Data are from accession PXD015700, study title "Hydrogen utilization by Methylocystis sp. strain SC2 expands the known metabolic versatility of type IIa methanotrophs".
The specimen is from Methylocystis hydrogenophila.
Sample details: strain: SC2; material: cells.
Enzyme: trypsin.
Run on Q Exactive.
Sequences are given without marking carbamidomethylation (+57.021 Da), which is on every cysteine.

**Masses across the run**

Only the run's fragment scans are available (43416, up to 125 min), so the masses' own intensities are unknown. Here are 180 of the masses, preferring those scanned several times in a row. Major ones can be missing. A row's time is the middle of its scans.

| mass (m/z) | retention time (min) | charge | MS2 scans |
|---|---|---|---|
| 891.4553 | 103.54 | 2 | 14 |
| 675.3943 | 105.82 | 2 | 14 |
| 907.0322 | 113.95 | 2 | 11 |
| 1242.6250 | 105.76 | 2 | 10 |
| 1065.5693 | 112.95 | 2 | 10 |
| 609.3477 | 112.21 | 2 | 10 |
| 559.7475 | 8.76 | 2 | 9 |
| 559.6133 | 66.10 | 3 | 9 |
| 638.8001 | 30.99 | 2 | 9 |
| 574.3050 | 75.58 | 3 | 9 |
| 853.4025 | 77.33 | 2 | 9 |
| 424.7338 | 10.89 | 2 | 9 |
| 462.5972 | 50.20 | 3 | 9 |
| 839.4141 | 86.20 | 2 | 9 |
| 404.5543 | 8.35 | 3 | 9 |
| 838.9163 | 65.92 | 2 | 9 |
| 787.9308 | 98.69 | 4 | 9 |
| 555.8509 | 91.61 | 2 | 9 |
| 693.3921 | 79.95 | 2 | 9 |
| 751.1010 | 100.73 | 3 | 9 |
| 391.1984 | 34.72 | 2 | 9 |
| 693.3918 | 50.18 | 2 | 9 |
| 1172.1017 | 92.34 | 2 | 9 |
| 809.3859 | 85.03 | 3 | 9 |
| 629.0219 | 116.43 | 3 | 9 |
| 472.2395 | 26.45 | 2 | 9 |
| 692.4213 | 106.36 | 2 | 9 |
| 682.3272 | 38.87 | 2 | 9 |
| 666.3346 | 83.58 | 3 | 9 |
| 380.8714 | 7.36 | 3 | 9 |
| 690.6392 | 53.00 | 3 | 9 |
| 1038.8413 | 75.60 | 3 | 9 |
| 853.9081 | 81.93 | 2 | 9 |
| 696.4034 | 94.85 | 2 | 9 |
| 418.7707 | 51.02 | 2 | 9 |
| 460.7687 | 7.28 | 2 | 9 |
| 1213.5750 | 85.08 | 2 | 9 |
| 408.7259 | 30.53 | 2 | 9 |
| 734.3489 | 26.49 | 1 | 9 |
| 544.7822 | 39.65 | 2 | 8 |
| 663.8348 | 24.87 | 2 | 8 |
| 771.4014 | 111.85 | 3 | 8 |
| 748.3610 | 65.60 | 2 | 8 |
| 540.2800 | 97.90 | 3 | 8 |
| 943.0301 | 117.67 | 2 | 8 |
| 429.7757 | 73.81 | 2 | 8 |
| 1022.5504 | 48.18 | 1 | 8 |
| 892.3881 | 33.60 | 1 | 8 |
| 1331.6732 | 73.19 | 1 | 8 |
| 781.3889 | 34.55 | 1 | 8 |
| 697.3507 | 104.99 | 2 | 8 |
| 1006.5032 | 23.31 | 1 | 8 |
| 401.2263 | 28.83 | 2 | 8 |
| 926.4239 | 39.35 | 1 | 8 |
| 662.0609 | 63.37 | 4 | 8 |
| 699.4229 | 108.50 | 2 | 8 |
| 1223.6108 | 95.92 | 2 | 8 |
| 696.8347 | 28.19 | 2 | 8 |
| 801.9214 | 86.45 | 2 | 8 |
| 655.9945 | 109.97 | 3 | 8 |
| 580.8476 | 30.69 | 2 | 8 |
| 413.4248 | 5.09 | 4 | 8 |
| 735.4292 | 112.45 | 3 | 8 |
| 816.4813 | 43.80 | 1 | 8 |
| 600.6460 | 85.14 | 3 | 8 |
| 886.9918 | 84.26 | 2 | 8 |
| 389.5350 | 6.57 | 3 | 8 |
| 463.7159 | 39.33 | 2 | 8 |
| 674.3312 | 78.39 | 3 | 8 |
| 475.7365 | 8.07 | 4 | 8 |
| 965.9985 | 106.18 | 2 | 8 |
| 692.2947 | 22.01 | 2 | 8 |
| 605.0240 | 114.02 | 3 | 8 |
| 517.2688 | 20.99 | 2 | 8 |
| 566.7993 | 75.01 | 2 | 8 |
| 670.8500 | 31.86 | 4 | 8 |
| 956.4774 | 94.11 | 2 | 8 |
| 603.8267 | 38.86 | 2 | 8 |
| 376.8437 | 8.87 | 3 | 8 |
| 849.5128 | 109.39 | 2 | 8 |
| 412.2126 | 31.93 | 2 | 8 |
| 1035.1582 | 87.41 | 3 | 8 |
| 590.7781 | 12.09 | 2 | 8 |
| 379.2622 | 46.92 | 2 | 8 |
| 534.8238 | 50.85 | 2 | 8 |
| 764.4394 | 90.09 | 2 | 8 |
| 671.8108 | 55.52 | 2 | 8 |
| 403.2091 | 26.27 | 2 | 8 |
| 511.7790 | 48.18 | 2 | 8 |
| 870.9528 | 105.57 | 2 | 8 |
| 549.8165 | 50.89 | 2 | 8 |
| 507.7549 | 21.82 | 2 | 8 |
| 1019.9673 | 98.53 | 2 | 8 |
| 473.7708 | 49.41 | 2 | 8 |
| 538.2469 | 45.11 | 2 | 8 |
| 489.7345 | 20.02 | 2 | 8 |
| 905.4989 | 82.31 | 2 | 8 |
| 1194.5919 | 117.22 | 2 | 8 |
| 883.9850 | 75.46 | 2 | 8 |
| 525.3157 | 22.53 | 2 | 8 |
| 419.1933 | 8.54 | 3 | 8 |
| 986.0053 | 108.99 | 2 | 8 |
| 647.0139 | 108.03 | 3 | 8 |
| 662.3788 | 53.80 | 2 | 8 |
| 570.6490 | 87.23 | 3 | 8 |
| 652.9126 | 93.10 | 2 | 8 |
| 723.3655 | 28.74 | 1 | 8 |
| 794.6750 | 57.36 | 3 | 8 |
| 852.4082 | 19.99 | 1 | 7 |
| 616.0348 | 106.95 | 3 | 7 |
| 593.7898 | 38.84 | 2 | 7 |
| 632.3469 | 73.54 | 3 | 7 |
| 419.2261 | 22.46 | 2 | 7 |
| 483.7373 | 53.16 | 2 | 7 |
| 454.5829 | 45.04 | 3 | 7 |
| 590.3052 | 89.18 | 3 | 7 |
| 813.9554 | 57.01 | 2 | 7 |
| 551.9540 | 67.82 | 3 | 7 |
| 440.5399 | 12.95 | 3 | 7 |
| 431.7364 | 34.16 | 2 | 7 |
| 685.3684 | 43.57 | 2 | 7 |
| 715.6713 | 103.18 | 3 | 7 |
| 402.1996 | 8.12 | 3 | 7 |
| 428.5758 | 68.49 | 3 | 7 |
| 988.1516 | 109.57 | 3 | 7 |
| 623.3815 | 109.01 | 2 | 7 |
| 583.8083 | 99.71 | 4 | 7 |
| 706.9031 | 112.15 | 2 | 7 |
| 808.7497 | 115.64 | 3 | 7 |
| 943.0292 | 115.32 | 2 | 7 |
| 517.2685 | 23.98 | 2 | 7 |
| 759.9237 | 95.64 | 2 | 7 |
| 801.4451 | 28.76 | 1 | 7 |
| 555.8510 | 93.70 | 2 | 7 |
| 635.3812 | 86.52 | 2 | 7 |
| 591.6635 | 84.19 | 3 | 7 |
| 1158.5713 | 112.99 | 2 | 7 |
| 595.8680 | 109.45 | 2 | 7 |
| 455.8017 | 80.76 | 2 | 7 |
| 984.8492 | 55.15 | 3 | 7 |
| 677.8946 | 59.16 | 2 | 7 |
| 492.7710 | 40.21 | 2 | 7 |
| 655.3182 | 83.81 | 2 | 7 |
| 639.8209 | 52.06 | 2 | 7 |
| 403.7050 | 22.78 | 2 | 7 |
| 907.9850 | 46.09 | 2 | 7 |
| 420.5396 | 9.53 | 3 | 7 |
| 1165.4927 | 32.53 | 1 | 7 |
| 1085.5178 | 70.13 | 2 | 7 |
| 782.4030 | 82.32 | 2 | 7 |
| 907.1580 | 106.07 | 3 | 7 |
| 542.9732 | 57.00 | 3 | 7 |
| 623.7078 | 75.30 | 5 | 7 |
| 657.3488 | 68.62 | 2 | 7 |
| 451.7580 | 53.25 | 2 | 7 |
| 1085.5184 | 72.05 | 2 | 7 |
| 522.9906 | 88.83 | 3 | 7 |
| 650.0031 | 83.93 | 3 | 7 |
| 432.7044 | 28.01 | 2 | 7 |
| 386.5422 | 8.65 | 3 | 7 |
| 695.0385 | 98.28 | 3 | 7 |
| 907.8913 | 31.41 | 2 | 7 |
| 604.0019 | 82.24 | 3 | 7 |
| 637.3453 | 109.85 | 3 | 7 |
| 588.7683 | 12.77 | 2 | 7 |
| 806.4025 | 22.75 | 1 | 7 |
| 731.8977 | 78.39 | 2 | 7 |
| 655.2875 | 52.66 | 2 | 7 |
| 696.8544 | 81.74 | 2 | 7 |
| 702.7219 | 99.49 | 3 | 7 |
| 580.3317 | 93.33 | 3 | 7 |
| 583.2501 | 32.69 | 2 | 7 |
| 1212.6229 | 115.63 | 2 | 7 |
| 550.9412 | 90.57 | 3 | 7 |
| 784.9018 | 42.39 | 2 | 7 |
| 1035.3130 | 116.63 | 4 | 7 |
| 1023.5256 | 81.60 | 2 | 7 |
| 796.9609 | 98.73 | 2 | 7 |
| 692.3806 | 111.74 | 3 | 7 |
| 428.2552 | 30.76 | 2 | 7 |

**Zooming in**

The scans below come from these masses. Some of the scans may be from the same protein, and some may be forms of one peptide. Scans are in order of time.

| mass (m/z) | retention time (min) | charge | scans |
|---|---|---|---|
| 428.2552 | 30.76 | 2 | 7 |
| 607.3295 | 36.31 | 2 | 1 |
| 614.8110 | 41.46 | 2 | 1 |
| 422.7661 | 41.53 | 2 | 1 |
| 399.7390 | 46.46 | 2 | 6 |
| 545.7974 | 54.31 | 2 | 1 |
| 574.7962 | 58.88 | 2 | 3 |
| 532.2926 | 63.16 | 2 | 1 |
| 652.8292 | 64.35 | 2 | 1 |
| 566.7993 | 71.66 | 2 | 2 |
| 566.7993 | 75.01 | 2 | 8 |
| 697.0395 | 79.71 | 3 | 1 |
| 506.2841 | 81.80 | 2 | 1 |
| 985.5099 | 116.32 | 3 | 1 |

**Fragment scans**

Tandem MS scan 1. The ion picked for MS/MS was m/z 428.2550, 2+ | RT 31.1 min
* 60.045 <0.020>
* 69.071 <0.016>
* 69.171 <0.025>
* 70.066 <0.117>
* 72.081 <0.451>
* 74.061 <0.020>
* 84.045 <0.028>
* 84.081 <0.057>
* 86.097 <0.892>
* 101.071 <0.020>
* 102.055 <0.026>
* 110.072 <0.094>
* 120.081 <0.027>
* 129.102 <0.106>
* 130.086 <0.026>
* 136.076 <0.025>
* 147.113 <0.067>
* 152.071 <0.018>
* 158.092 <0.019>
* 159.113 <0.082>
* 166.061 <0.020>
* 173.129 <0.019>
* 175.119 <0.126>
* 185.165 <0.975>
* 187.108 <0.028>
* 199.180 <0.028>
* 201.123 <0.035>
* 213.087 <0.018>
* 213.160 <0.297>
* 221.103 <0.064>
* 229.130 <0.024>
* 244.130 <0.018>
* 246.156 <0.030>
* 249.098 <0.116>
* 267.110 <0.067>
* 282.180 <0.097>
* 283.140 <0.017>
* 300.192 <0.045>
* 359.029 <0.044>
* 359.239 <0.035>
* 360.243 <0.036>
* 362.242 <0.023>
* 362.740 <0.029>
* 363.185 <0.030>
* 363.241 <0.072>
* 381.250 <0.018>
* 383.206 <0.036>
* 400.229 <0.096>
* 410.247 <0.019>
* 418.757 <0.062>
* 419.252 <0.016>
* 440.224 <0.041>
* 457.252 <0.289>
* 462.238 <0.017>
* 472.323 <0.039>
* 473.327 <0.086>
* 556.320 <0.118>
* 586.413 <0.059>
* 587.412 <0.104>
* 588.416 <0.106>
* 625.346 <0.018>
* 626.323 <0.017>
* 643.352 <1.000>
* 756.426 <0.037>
Rank 1: VISVGPGAR
Match probability: 99%
From: Co-chaperonin GroES (groES, A0A3G8M9Q0, Methylocystis rosea)
Fragment assignments: 175.119 (y1); 246.156 (y2); 400.229 (y4); 457.252 (y5); 229.130 (y5(2+)); 556.320 (y6); 643.352 (y7); 213.160 (b2); 300.192 (b3); 158.092 (y1-NH3); 383.206 (y4-NH3); 440.224 (y5-NH3); 625.346 (y7-H2O); 626.323 (y7-NH3); 282.180 (b3-H2O); 381.250 (b4-H2O); 185.165 (a2); 419.252 (parent-H2O(2+)); 159.113 (int SV-CO); 173.129 (int IS-CO); 187.108 (int SV); 201.123 (int IS); 244.130 (int SVG); 283.140 (int GPGA); 60.045 (S immonium); 70.066 (P immonium); 72.081 (V immonium); 86.097 (L/I immonium)

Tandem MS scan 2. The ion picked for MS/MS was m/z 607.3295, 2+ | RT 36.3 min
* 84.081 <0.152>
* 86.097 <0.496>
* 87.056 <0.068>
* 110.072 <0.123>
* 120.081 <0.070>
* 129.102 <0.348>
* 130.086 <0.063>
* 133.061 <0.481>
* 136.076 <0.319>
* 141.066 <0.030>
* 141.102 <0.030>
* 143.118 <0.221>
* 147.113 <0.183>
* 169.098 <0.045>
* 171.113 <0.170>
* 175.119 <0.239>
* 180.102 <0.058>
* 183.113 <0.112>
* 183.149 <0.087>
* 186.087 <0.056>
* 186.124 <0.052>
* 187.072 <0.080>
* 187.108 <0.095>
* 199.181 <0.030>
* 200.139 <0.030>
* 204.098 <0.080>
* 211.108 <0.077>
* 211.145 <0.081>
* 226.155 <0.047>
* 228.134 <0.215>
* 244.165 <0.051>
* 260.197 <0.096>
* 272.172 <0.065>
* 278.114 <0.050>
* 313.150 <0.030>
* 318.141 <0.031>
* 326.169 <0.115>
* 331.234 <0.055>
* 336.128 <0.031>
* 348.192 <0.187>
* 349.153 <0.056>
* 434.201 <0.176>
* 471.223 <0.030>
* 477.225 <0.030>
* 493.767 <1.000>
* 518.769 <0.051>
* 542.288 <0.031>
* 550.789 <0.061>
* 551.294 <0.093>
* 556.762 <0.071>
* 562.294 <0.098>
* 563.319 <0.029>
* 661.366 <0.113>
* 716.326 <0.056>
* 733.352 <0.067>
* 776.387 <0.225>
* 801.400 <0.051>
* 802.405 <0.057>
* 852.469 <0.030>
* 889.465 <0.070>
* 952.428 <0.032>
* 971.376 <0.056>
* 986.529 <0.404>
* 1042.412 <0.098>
Rank 1: LNPLDVKSGDR
Match probability: 99%
From: Co-chaperonin GroES (groES, A0A3G8M9Q0, Methylocystis rosea)
Fragment assignments: 175.119 (y1); 434.201 (y4); 562.294 (y5); 661.366 (y6); 776.387 (y7); 889.465 (y8); 986.529 (y9); 493.767 (y9(2+)); 550.789 (y10(2+)); 228.134 (b2); 211.108 (b2-NH3); 200.139 (a2); 183.149 (int PL-CO); 211.145 (int PL); 326.169 (int PLD); 84.081 (K-NH3 immonium); 86.097 (L/I immonium); 87.056 (N immonium)

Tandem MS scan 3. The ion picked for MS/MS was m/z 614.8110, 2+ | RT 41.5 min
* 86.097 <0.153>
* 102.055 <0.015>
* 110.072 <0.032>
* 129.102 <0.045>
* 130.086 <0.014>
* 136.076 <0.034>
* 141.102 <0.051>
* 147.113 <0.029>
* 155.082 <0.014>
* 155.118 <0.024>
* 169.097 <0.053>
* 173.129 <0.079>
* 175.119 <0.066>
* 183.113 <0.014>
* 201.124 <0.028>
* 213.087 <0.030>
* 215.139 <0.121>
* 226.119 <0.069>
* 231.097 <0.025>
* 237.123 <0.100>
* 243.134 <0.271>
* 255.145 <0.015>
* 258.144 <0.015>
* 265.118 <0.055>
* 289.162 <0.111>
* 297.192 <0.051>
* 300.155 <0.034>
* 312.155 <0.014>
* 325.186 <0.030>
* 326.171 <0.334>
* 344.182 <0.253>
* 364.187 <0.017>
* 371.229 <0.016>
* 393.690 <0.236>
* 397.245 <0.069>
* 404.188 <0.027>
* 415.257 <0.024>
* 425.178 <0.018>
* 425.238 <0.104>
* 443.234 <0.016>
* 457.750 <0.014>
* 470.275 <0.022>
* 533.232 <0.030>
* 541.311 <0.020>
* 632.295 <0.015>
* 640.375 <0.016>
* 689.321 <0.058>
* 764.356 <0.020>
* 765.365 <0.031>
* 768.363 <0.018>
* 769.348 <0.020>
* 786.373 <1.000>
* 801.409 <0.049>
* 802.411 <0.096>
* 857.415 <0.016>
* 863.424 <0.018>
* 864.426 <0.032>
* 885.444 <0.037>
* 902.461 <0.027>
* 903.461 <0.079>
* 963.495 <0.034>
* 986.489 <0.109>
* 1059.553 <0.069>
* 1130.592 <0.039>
Rank 1: unassigned

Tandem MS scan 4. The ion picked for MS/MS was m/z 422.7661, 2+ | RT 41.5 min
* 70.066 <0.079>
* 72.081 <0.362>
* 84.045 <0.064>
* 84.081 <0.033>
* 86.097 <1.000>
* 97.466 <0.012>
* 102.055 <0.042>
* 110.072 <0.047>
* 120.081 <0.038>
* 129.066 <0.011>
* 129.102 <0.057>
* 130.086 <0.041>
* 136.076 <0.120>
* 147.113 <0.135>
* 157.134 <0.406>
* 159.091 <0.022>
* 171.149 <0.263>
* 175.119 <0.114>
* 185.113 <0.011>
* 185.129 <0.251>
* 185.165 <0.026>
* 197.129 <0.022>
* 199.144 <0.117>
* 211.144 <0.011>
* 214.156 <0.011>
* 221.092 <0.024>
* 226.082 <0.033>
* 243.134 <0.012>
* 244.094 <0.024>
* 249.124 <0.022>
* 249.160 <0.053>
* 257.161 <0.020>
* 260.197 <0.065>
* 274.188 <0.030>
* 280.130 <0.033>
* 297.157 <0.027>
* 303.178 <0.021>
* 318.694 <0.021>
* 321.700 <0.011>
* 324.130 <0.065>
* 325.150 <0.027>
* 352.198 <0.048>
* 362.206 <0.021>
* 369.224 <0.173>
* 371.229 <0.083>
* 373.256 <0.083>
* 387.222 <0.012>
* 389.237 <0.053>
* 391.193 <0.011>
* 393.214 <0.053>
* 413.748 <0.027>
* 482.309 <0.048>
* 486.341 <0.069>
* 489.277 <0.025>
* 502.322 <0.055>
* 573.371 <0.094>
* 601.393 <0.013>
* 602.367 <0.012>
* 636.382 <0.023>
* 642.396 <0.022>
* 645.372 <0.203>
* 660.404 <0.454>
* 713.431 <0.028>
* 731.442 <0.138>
Rank 1: LASSLVVR
Match probability: 99%
From: Efflux RND transporter periplasmic adaptor subunit (EHO51_03220, A0A3G8MAC8, Methylocystis rosea)
Fragment assignments: 175.119 (y1); 274.188 (y2); 373.256 (y3); 486.341 (y4); 573.371 (y5); 660.404 (y6); 731.442 (y7); 185.129 (b2); 257.161 (y2-NH3); 642.396 (y6-H2O); 321.700 (y6-H2O(2+)); 713.431 (y7-H2O); 157.134 (a2); 171.149 (int VV-CO); 199.144 (int VV); 387.222 (int SSLV); 72.081 (V immonium); 86.097 (L/I immonium)

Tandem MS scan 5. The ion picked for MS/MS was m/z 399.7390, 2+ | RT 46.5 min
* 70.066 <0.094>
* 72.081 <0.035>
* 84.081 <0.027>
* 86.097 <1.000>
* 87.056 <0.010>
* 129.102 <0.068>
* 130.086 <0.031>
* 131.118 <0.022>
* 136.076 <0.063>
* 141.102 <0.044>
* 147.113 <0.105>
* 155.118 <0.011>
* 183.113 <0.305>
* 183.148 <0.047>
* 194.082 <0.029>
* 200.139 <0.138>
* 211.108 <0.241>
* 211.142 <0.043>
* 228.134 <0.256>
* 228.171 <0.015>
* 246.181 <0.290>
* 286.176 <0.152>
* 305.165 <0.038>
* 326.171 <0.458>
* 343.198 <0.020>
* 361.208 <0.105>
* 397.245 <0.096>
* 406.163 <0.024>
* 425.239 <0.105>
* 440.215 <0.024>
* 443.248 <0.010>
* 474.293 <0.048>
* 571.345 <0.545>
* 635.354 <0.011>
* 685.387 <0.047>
Against scan 2, the neutral mass is about 415.18 Da lighter. Recurring here: that scan's b2. Moved by the same mass: that scan's y5 to 147.113 (y1 here), y6 to 246.181 (y2 here), y7 to 361.208 (y3 here), y8 to 474.293 (y4 here), y9 to 571.345 (y5 here).
Rank 1: LNPLDVK
Match probability: 99%
From: Co-chaperonin GroES (groES, A0A3G8M9Q0, Methylocystis rosea)
Fragment assignments: 147.113 (y1); 246.181 (y2); 361.208 (y3); 474.293 (y4); 571.345 (y5); 286.176 (y5(2+)); 685.387 (y6); 343.198 (y6(2+)); 228.134 (b2); 129.102 (y1-H2O); 130.086 (y1-NH3); 228.171 (y2-H2O); 211.108 (b2-NH3); 200.139 (a2); 183.148 (int PL-CO); 211.142 (int PL); 326.171 (int PLD); 425.239 (int PLDV); 440.215 (int NPLD); 70.066 (P immonium); 72.081 (V immonium); 84.081 (K-NH3 immonium); 86.097 (L/I immonium); 87.056 (N immonium)

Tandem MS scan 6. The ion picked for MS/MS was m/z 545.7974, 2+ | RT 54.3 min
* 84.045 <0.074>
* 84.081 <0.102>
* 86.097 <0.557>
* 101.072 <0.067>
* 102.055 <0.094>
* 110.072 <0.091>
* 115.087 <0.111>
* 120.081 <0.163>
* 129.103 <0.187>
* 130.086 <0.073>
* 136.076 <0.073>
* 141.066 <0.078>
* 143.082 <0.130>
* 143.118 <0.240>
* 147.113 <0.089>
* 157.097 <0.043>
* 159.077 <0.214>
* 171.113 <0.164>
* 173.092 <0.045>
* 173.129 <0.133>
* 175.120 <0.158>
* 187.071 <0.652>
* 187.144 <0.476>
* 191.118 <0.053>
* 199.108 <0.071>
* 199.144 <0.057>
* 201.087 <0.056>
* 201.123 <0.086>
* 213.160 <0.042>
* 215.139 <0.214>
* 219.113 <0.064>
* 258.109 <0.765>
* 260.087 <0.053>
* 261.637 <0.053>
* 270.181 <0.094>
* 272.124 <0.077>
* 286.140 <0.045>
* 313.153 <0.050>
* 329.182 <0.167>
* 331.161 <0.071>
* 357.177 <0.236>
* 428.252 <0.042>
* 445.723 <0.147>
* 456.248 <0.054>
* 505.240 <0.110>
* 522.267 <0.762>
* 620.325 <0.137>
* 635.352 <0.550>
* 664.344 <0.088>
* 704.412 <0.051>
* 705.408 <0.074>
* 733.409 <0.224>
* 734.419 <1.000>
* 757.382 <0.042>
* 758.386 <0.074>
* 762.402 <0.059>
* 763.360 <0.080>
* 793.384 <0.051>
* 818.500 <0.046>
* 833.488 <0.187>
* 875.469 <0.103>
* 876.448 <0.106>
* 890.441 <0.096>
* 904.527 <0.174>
Rank 1: GEAVVLPSYR
Match probability: 99%
From: N-acetyltransferase domain-containing protein (F7D13_15055, A0ABX6EMX8, Methylocystis rosea)
Fragment assignments: 175.120 (y1); 522.267 (y4); 635.352 (y5); 734.419 (y6); 833.488 (y7); 904.527 (y8); 187.071 (b2); 258.109 (b3); 357.177 (b4); 456.248 (b5); 505.240 (y4-NH3); 159.077 (a2); 329.182 (a4); 428.252 (a5); 143.118 (int AV-CO); 171.113 (int AV); 173.092 (int EA-CO); 199.144 (int VV); 201.087 (int EA); 213.160 (int VL); 270.181 (int AVV); 84.045 (E-H2O immonium); 86.097 (L/I immonium); 102.055 (E immonium); 136.076 (Y immonium)

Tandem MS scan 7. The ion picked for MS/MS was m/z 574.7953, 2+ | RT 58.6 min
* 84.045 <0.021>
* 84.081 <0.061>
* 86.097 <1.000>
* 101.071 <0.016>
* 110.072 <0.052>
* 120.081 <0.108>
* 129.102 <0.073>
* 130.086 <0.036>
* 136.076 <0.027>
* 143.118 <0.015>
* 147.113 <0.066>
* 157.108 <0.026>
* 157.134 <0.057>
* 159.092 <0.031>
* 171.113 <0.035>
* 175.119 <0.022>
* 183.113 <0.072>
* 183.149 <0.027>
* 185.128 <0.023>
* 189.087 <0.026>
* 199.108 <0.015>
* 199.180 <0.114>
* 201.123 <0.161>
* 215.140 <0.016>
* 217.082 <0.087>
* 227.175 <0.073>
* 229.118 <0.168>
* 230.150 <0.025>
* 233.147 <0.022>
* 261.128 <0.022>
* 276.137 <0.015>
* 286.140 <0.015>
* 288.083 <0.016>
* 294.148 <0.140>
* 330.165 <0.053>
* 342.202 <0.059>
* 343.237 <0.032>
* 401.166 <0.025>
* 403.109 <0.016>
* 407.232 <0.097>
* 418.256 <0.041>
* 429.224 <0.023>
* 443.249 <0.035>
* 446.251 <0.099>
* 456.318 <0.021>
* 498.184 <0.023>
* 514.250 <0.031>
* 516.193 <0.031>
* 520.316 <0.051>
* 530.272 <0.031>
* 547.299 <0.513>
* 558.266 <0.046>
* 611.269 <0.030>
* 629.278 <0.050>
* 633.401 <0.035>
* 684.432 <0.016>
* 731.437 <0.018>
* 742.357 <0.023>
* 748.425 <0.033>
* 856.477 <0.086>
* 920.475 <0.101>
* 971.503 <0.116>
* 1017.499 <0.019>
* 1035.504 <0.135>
Rank 1: IDGDDLLIM[+15.9949]K
Match probability: 99%
From: Co-chaperonin GroES (groES, A0A3G8M9Q0, Methylocystis rosea)
Fragment assignments: 147.113 (y1); 294.148 (y2); 407.232 (y3); 520.316 (y4); 633.401 (y5); 748.425 (y6); 920.475 (y8); 1035.504 (y9); 229.118 (b2); 286.140 (b3); 401.166 (b4); 516.193 (b5); 629.278 (b6); 742.357 (b7); 129.102 (y1-H2O); 130.086 (y1-NH3); 230.150 (y2-CH4SO); 276.137 (y2-H2O); 343.237 (y3-CH4SO); 456.318 (y4-CH4SO); 684.432 (y6-CH4SO); 856.477 (y8-CH4SO); 971.503 (y9-CH4SO); 1017.499 (y9-H2O); 498.184 (b5-H2O); 611.269 (b6-H2O); 201.123 (a2); 199.180 (int LL-CO); 227.175 (int LL); 261.128 (int IM[+15.9949]); 288.083 (int DGD); 342.202 (int DLL); 403.109 (int DGDD); 84.081 (K-NH3 immonium); 86.097 (L/I immonium)

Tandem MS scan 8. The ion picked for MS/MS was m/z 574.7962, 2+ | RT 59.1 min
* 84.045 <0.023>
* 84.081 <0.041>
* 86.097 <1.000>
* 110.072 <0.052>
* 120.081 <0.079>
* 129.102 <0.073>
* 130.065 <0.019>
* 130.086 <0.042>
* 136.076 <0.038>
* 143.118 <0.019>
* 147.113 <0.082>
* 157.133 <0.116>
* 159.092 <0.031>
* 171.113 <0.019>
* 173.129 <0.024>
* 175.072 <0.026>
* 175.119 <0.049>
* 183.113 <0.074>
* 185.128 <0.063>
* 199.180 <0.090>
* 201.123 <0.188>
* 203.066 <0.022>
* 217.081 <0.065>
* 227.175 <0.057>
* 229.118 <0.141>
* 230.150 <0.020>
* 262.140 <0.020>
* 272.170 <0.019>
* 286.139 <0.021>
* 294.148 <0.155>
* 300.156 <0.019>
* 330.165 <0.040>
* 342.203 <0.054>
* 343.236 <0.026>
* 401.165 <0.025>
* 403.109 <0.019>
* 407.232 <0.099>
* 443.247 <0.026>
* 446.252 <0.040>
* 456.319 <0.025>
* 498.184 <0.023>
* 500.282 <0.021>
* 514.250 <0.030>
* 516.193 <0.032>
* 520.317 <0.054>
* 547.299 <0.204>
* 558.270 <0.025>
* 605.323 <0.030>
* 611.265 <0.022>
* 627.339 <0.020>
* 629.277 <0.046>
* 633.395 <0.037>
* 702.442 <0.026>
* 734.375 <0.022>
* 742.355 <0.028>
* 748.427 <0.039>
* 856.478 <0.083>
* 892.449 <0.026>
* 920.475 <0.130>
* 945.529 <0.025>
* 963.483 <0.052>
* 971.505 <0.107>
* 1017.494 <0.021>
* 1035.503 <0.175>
The same precursor as scan 7. Shared peaks include that scan's y1, y2, y3, y4, y5, y6, y8 and y9.
Rank 1: IDGDDLLIM[+15.9949]K
Match probability: 99%
From: Co-chaperonin GroES (groES, A0A3G8M9Q0, Methylocystis rosea)
Fragment assignments: 147.113 (y1); 294.148 (y2); 407.232 (y3); 520.317 (y4); 633.395 (y5); 748.427 (y6); 920.475 (y8); 1035.503 (y9); 229.118 (b2); 286.139 (b3); 401.165 (b4); 516.193 (b5); 629.277 (b6); 742.355 (b7); 129.102 (y1-H2O); 130.086 (y1-NH3); 230.150 (y2-CH4SO); 343.236 (y3-CH4SO); 456.319 (y4-CH4SO); 856.478 (y8-CH4SO); 971.505 (y9-CH4SO); 1017.494 (y9-H2O); 498.184 (b5-H2O); 611.265 (b6-H2O); 201.123 (a2); 199.180 (int LL-CO); 227.175 (int LL); 342.203 (int DLL); 403.109 (int DGDD); 84.081 (K-NH3 immonium); 86.097 (L/I immonium)

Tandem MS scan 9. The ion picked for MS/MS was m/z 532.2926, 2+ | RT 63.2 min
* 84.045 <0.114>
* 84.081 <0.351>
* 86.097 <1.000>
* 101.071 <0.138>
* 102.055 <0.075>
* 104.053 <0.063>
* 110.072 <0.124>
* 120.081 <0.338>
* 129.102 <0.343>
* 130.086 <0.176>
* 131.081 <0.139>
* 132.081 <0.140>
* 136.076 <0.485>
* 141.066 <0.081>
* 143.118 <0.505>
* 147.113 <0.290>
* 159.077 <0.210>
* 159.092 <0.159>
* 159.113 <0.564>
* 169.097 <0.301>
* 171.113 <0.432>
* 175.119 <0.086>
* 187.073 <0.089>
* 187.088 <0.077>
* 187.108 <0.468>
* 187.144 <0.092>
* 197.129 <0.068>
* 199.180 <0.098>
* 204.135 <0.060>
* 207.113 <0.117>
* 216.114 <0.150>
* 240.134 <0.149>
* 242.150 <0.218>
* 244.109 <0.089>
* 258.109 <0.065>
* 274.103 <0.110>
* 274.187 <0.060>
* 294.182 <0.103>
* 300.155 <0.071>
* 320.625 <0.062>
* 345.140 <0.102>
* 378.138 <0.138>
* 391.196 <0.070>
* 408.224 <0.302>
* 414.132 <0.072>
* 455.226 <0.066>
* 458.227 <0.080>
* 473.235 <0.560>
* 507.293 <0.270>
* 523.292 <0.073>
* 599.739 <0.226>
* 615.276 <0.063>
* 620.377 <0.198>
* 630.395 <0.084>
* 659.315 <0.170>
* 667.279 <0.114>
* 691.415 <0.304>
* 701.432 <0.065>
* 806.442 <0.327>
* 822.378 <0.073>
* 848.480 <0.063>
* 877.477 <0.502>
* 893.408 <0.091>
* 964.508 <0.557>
Rank 1: VSADALVNFK
Match probability: 99%
From: Efflux RND transporter periplasmic adaptor subunit (EHO51_03220, A0A3G8MAC8, Methylocystis rosea)
Fragment assignments: 147.113 (y1); 294.182 (y2); 408.224 (y3); 507.293 (y4); 620.377 (y5); 691.415 (y6); 806.442 (y7); 877.477 (y8); 964.508 (y9); 187.108 (b2); 129.102 (y1-H2O); 130.086 (y1-NH3); 391.196 (y3-NH3); 169.097 (b2-H2O); 240.134 (b3-H2O); 159.113 (a2); 523.292 (parent-H2O(2+)); 131.081 (int SA-CO); 141.066 (int SA-H2O); 159.077 (int SA); 187.073 (int AD); 258.109 (int ADA); 274.103 (int SAD); 300.155 (int DAL); 345.140 (int SADA); 84.081 (K-NH3 immonium); 86.097 (L/I immonium); 120.081 (F immonium)

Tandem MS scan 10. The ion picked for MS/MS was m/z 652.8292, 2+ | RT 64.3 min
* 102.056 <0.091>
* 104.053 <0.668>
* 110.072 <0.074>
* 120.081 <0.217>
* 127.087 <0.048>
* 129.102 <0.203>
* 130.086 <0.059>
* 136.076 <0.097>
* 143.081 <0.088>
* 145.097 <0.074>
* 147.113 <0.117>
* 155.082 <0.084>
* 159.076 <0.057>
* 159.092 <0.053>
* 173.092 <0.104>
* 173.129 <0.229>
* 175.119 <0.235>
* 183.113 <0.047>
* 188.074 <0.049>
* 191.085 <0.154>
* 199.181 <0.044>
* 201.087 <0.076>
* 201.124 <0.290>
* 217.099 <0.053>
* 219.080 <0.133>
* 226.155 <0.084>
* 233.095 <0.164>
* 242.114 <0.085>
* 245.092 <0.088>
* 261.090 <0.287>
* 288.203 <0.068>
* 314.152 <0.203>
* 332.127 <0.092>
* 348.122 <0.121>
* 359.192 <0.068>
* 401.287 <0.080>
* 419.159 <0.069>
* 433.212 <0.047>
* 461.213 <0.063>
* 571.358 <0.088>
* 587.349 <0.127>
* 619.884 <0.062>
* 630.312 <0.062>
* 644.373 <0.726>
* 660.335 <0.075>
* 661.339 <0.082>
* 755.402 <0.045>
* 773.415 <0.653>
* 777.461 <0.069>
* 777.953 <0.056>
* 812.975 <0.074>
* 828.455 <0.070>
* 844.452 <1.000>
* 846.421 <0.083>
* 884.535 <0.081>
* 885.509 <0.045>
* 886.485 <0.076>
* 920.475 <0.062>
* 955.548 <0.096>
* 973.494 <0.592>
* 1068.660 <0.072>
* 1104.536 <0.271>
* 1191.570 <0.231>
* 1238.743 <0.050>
Rank 1: LSMEAEGGELLR
Match probability: 99%
From: N-acetyltransferase domain-containing protein (F7D13_15055, A0ABX6EMX8, Methylocystis rosea)
Fragment assignments: 175.119 (y1); 288.203 (y2); 401.287 (y3); 587.349 (y5); 644.373 (y6); 773.415 (y7); 844.452 (y8); 973.494 (y9); 1104.536 (y10); 1191.570 (y11); 201.124 (b2); 755.402 (y7-H2O); 183.113 (b2-H2O); 314.152 (b3-H2O); 173.129 (a2); 173.092 (int EA-CO); 191.085 (int SM-CO); 201.087 (int EA); 219.080 (int SM); 233.095 (int ME-CO); 261.090 (int ME); 332.127 (int MEA); 348.122 (int SME); 419.159 (int SMEA); 102.056 (E immonium); 104.053 (M immonium)

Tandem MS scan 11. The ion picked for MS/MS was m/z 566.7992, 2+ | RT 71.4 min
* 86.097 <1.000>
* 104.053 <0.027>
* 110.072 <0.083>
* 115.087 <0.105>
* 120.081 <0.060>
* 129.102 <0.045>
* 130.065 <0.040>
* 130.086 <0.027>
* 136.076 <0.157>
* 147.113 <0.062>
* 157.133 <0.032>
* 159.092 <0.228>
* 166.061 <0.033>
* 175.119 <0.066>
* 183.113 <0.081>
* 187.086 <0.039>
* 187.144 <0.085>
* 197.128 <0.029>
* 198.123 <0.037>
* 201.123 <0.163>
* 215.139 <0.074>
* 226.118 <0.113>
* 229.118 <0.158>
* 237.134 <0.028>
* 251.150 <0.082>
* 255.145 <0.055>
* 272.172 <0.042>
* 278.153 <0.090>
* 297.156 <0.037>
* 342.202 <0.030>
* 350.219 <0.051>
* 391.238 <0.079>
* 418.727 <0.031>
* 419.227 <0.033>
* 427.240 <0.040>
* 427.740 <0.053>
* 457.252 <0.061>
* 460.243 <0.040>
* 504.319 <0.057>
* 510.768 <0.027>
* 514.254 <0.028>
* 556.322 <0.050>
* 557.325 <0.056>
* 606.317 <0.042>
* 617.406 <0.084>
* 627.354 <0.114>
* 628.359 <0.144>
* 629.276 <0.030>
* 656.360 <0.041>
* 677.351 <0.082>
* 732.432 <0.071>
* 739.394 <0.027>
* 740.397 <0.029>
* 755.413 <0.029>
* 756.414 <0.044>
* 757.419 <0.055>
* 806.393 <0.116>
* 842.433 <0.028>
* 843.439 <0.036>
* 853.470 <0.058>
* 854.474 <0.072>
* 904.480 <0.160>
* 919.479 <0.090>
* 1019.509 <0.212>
Compared with scan 7, this peptide measures about 15.99 Da lighter. The peaks in common include that scan's b2, b6 and y1. Shifted by that mass: that scan's y2 to 278.153, y3 to 391.238, y4 to 504.319, y5 to 617.406, y6 to 732.432.
Rank 1: IDGDDLLIMK
Match probability: 99%
From: Co-chaperonin GroES (groES, A0A3G8M9Q0, Methylocystis rosea)
Fragment assignments: 147.113 (y1); 278.153 (y2); 391.238 (y3); 504.319 (y4); 617.406 (y5); 732.432 (y6); 904.480 (y8); 1019.509 (y9); 229.118 (b2); 629.276 (b6); 129.102 (y1-H2O); 130.086 (y1-NH3); 201.123 (a2); 342.202 (int DLL); 86.097 (L/I immonium); 104.053 (M immonium)

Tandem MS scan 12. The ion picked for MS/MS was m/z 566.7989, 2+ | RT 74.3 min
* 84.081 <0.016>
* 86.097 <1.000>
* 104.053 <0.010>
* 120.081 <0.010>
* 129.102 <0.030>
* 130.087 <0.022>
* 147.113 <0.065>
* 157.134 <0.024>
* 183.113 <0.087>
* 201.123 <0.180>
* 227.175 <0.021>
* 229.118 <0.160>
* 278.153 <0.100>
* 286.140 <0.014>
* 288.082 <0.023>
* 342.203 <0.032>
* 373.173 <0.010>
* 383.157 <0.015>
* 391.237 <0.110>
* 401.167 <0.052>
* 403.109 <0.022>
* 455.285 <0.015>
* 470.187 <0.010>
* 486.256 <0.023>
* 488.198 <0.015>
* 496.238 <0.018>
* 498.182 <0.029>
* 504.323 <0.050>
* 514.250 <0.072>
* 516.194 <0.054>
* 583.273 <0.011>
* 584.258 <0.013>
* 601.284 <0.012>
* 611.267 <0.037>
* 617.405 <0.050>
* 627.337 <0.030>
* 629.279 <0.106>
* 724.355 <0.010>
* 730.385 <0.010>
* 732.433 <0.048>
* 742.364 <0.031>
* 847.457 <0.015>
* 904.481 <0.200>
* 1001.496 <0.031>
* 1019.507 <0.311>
Same precursor as scan 11, but 3 min later. The peaks in common include scan 11's y1, y2, y3, y4, y5, y6, y8 and y9.
Rank 1: IDGDDLLIMK
Match probability: 99%
From: Co-chaperonin GroES (groES, A0A3G8M9Q0, Methylocystis rosea)
Fragment assignments: 147.113 (y1); 278.153 (y2); 391.237 (y3); 504.323 (y4); 617.405 (y5); 732.433 (y6); 847.457 (y7); 904.481 (y8); 1019.507 (y9); 229.118 (b2); 286.140 (b3); 401.167 (b4); 516.194 (b5); 629.279 (b6); 742.364 (b7); 129.102 (y1-H2O); 130.087 (y1-NH3); 1001.496 (y9-H2O); 383.157 (b4-H2O); 498.182 (b5-H2O); 611.267 (b6-H2O); 724.355 (b7-H2O); 201.123 (a2); 373.173 (a4); 488.198 (a5); 601.284 (a6); 227.175 (int LL); 288.082 (int DGD); 342.203 (int DLL); 403.109 (int DGDD); 455.285 (int DLLI); 84.081 (K-NH3 immonium); 86.097 (L/I immonium); 104.053 (M immonium)

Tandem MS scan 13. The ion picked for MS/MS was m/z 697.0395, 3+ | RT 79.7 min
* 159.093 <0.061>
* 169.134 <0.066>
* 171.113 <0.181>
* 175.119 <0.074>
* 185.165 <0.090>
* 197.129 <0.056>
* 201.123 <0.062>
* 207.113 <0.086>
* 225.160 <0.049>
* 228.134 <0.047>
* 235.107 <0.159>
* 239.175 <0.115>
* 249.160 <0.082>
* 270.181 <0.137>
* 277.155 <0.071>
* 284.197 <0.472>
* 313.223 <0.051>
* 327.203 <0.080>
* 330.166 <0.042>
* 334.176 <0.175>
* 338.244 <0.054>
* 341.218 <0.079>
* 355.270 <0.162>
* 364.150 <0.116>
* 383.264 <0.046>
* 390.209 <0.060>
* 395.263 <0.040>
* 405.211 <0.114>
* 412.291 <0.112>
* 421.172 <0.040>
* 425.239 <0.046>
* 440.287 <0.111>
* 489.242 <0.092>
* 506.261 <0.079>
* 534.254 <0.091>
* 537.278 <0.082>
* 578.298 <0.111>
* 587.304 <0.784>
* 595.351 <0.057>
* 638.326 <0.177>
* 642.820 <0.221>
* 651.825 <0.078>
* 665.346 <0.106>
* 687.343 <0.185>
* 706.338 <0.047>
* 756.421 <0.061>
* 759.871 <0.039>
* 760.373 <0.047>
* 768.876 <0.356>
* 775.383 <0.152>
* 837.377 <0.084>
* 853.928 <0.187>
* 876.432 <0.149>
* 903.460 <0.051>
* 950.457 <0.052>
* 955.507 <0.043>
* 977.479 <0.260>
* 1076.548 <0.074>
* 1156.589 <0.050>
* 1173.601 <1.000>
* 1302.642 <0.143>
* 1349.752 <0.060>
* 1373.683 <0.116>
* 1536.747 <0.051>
Rank 1: LGLVGIYAEPVTTHTFSQR
Match probability: 99%
From: N-acetyltransferase domain-containing protein (F7D13_15055, A0ABX6EMX8, Methylocystis rosea)
Fragment assignments: 175.119 (y1); 390.209 (y3); 537.278 (y4); 638.326 (y5); 775.383 (y6); 876.432 (y7); 977.479 (y8); 489.242 (y8(2+)); 1076.548 (y9); 1173.601 (y10); 587.304 (y10(2+)); 1302.642 (y11); 651.825 (y11(2+)); 1373.683 (y12); 687.343 (y12(2+)); 1536.747 (y13); 768.876 (y13(2+)); 853.928 (y15(2+)); 903.460 (y16(2+)); 171.113 (b2); 284.197 (b3); 383.264 (b4); 440.287 (b5); 578.298 (y10-H2O(2+)); 642.820 (y11-H2O(2+)); 759.871 (y13-H2O(2+)); 355.270 (a4); 412.291 (a5); 169.134 (int PV-CO); 197.129 (int PV); 201.123 (int VT); 207.113 (int YA-CO); 235.107 (int YA); 249.160 (int IY-CO); 270.181 (int GLV); 277.155 (int IY); 327.203 (int GLVG); 334.176 (int GIY); 364.150 (int YAE); 405.211 (int GIYA); 760.373 (y13-H2O(2+) M+1)

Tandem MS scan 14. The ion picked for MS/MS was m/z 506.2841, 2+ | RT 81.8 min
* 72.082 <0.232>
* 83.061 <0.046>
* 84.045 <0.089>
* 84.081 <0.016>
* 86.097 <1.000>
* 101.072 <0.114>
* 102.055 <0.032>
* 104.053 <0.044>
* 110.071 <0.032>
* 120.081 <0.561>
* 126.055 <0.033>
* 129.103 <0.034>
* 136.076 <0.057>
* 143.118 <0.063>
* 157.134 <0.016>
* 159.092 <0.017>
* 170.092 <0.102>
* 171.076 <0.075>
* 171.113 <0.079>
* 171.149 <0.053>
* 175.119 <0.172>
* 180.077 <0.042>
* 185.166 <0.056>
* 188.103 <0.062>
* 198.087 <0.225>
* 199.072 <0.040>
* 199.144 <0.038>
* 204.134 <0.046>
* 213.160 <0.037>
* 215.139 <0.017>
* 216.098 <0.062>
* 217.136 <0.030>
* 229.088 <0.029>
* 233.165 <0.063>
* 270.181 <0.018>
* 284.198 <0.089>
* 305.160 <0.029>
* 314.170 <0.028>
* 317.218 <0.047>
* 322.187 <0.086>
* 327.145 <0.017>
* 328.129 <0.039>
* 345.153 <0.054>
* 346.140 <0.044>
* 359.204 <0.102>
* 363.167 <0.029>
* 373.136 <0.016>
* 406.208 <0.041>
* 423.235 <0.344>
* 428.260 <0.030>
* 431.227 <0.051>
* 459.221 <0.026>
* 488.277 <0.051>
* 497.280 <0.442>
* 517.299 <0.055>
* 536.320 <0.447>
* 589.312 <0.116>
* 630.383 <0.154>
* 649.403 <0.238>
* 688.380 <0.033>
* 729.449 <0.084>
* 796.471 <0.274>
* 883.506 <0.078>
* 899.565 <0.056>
Rank 1: QSFLLTFR
Match probability: 99%
From: N-acetyltransferase domain-containing protein (F7D13_15055, A0ABX6EMX8, Methylocystis rosea)
Fragment assignments: 175.119 (y1); 322.187 (y2); 423.235 (y3); 536.320 (y4); 649.403 (y5); 796.471 (y6); 883.506 (y7); 216.098 (b2); 363.167 (b3); 305.160 (y2-NH3); 406.208 (y3-NH3); 198.087 (b2-H2O); 199.072 (b2-NH3); 345.153 (b3-H2O); 346.140 (b3-NH3); 459.221 (b4-NH3); 101.072 (a1); 188.103 (a2); 497.280 (parent-H2O(2+)); 215.139 (int LT); 84.045 (Q-NH3 immonium); 86.097 (L/I immonium); 120.081 (F immonium)
Likely co-fragmented peptide: LGLVLAEIGK (2+, m/z 506.82): 171.113 (b2); 204.134 (y2); 284.198 (b3); 317.218 (y3); 517.299 (y5); 630.383 (y6); 729.449 (y7)

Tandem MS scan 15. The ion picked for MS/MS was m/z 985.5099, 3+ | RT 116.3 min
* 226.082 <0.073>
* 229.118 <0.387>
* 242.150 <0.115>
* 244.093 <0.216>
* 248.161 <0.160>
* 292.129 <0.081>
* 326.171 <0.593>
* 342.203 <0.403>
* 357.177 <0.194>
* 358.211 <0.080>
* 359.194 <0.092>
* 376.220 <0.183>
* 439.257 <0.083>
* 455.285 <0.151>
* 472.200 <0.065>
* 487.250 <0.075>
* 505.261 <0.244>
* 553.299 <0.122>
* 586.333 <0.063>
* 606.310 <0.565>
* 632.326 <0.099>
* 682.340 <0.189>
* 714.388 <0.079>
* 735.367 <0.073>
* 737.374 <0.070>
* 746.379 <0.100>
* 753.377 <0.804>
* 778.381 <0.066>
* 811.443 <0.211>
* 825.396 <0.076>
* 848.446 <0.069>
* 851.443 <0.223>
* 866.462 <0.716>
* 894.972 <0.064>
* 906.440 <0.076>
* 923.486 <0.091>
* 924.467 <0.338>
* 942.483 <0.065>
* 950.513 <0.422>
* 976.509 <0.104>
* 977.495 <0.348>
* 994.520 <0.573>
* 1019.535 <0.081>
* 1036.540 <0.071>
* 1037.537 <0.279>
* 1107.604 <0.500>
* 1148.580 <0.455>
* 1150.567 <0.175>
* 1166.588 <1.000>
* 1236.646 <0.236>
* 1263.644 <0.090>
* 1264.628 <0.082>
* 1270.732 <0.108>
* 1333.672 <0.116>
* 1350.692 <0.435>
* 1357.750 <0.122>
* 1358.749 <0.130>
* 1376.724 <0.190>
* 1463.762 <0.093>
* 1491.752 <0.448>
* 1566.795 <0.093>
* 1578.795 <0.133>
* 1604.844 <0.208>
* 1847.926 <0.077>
Rank 1: unidentified

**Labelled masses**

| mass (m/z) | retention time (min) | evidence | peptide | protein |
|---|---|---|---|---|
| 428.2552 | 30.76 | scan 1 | VISVGPGAR | groES |
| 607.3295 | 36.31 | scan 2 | LNPLDVKSGDR | groES |
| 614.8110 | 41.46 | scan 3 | unlabelled | - |
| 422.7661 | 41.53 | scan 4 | LASSLVVR | Efflux RND transporter periplasmic adaptor subunit (A0A3G8MAC8) |
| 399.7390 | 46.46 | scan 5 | LNPLDVK | groES |
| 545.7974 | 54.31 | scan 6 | GEAVVLPSYR | N-acetyltransferase domain-containing protein (A0ABX6EMX8) |
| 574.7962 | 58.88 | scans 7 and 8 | IDGDDLLIM[+15.9949]K | groES |
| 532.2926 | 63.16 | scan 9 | VSADALVNFK | Efflux RND transporter periplasmic adaptor subunit (A0A3G8MAC8) |
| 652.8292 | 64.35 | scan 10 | LSMEAEGGELLR | N-acetyltransferase domain-containing protein (A0ABX6EMX8) |
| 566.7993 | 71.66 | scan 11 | IDGDDLLIMK | groES |
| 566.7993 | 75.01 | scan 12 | IDGDDLLIMK | groES |
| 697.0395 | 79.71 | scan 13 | LGLVGIYAEPVTTHTFSQR | N-acetyltransferase domain-containing protein (A0ABX6EMX8) |
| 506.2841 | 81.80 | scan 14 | QSFLLTFR | N-acetyltransferase domain-containing protein (A0ABX6EMX8) |
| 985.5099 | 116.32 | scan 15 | unlabelled | - |

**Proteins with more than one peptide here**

- Scans 1, 2, 5, 7, 8, 11 and 12: 4 peptides of Co-chaperonin GroES (groES, A0A3G8M9Q0, Methylocystis rosea). These scans cover residues 40-48, 54-64 and 77-86 of its 95 residues.
- Scans 4 and 9: 2 peptides of Efflux RND transporter periplasmic adaptor subunit (EHO51_03220, A0A3G8MAC8, Methylocystis rosea). These scans cover residues 203-210 and 323-332 of its 389 residues.
- Scans 6, 10, 13 and 14: 4 peptides of N-acetyltransferase domain-containing protein (F7D13_15055, A0ABX6EMX8, Methylocystis rosea). These scans cover residues 14-25, 223-232, 251-269 and 304-311 of its 475 residues.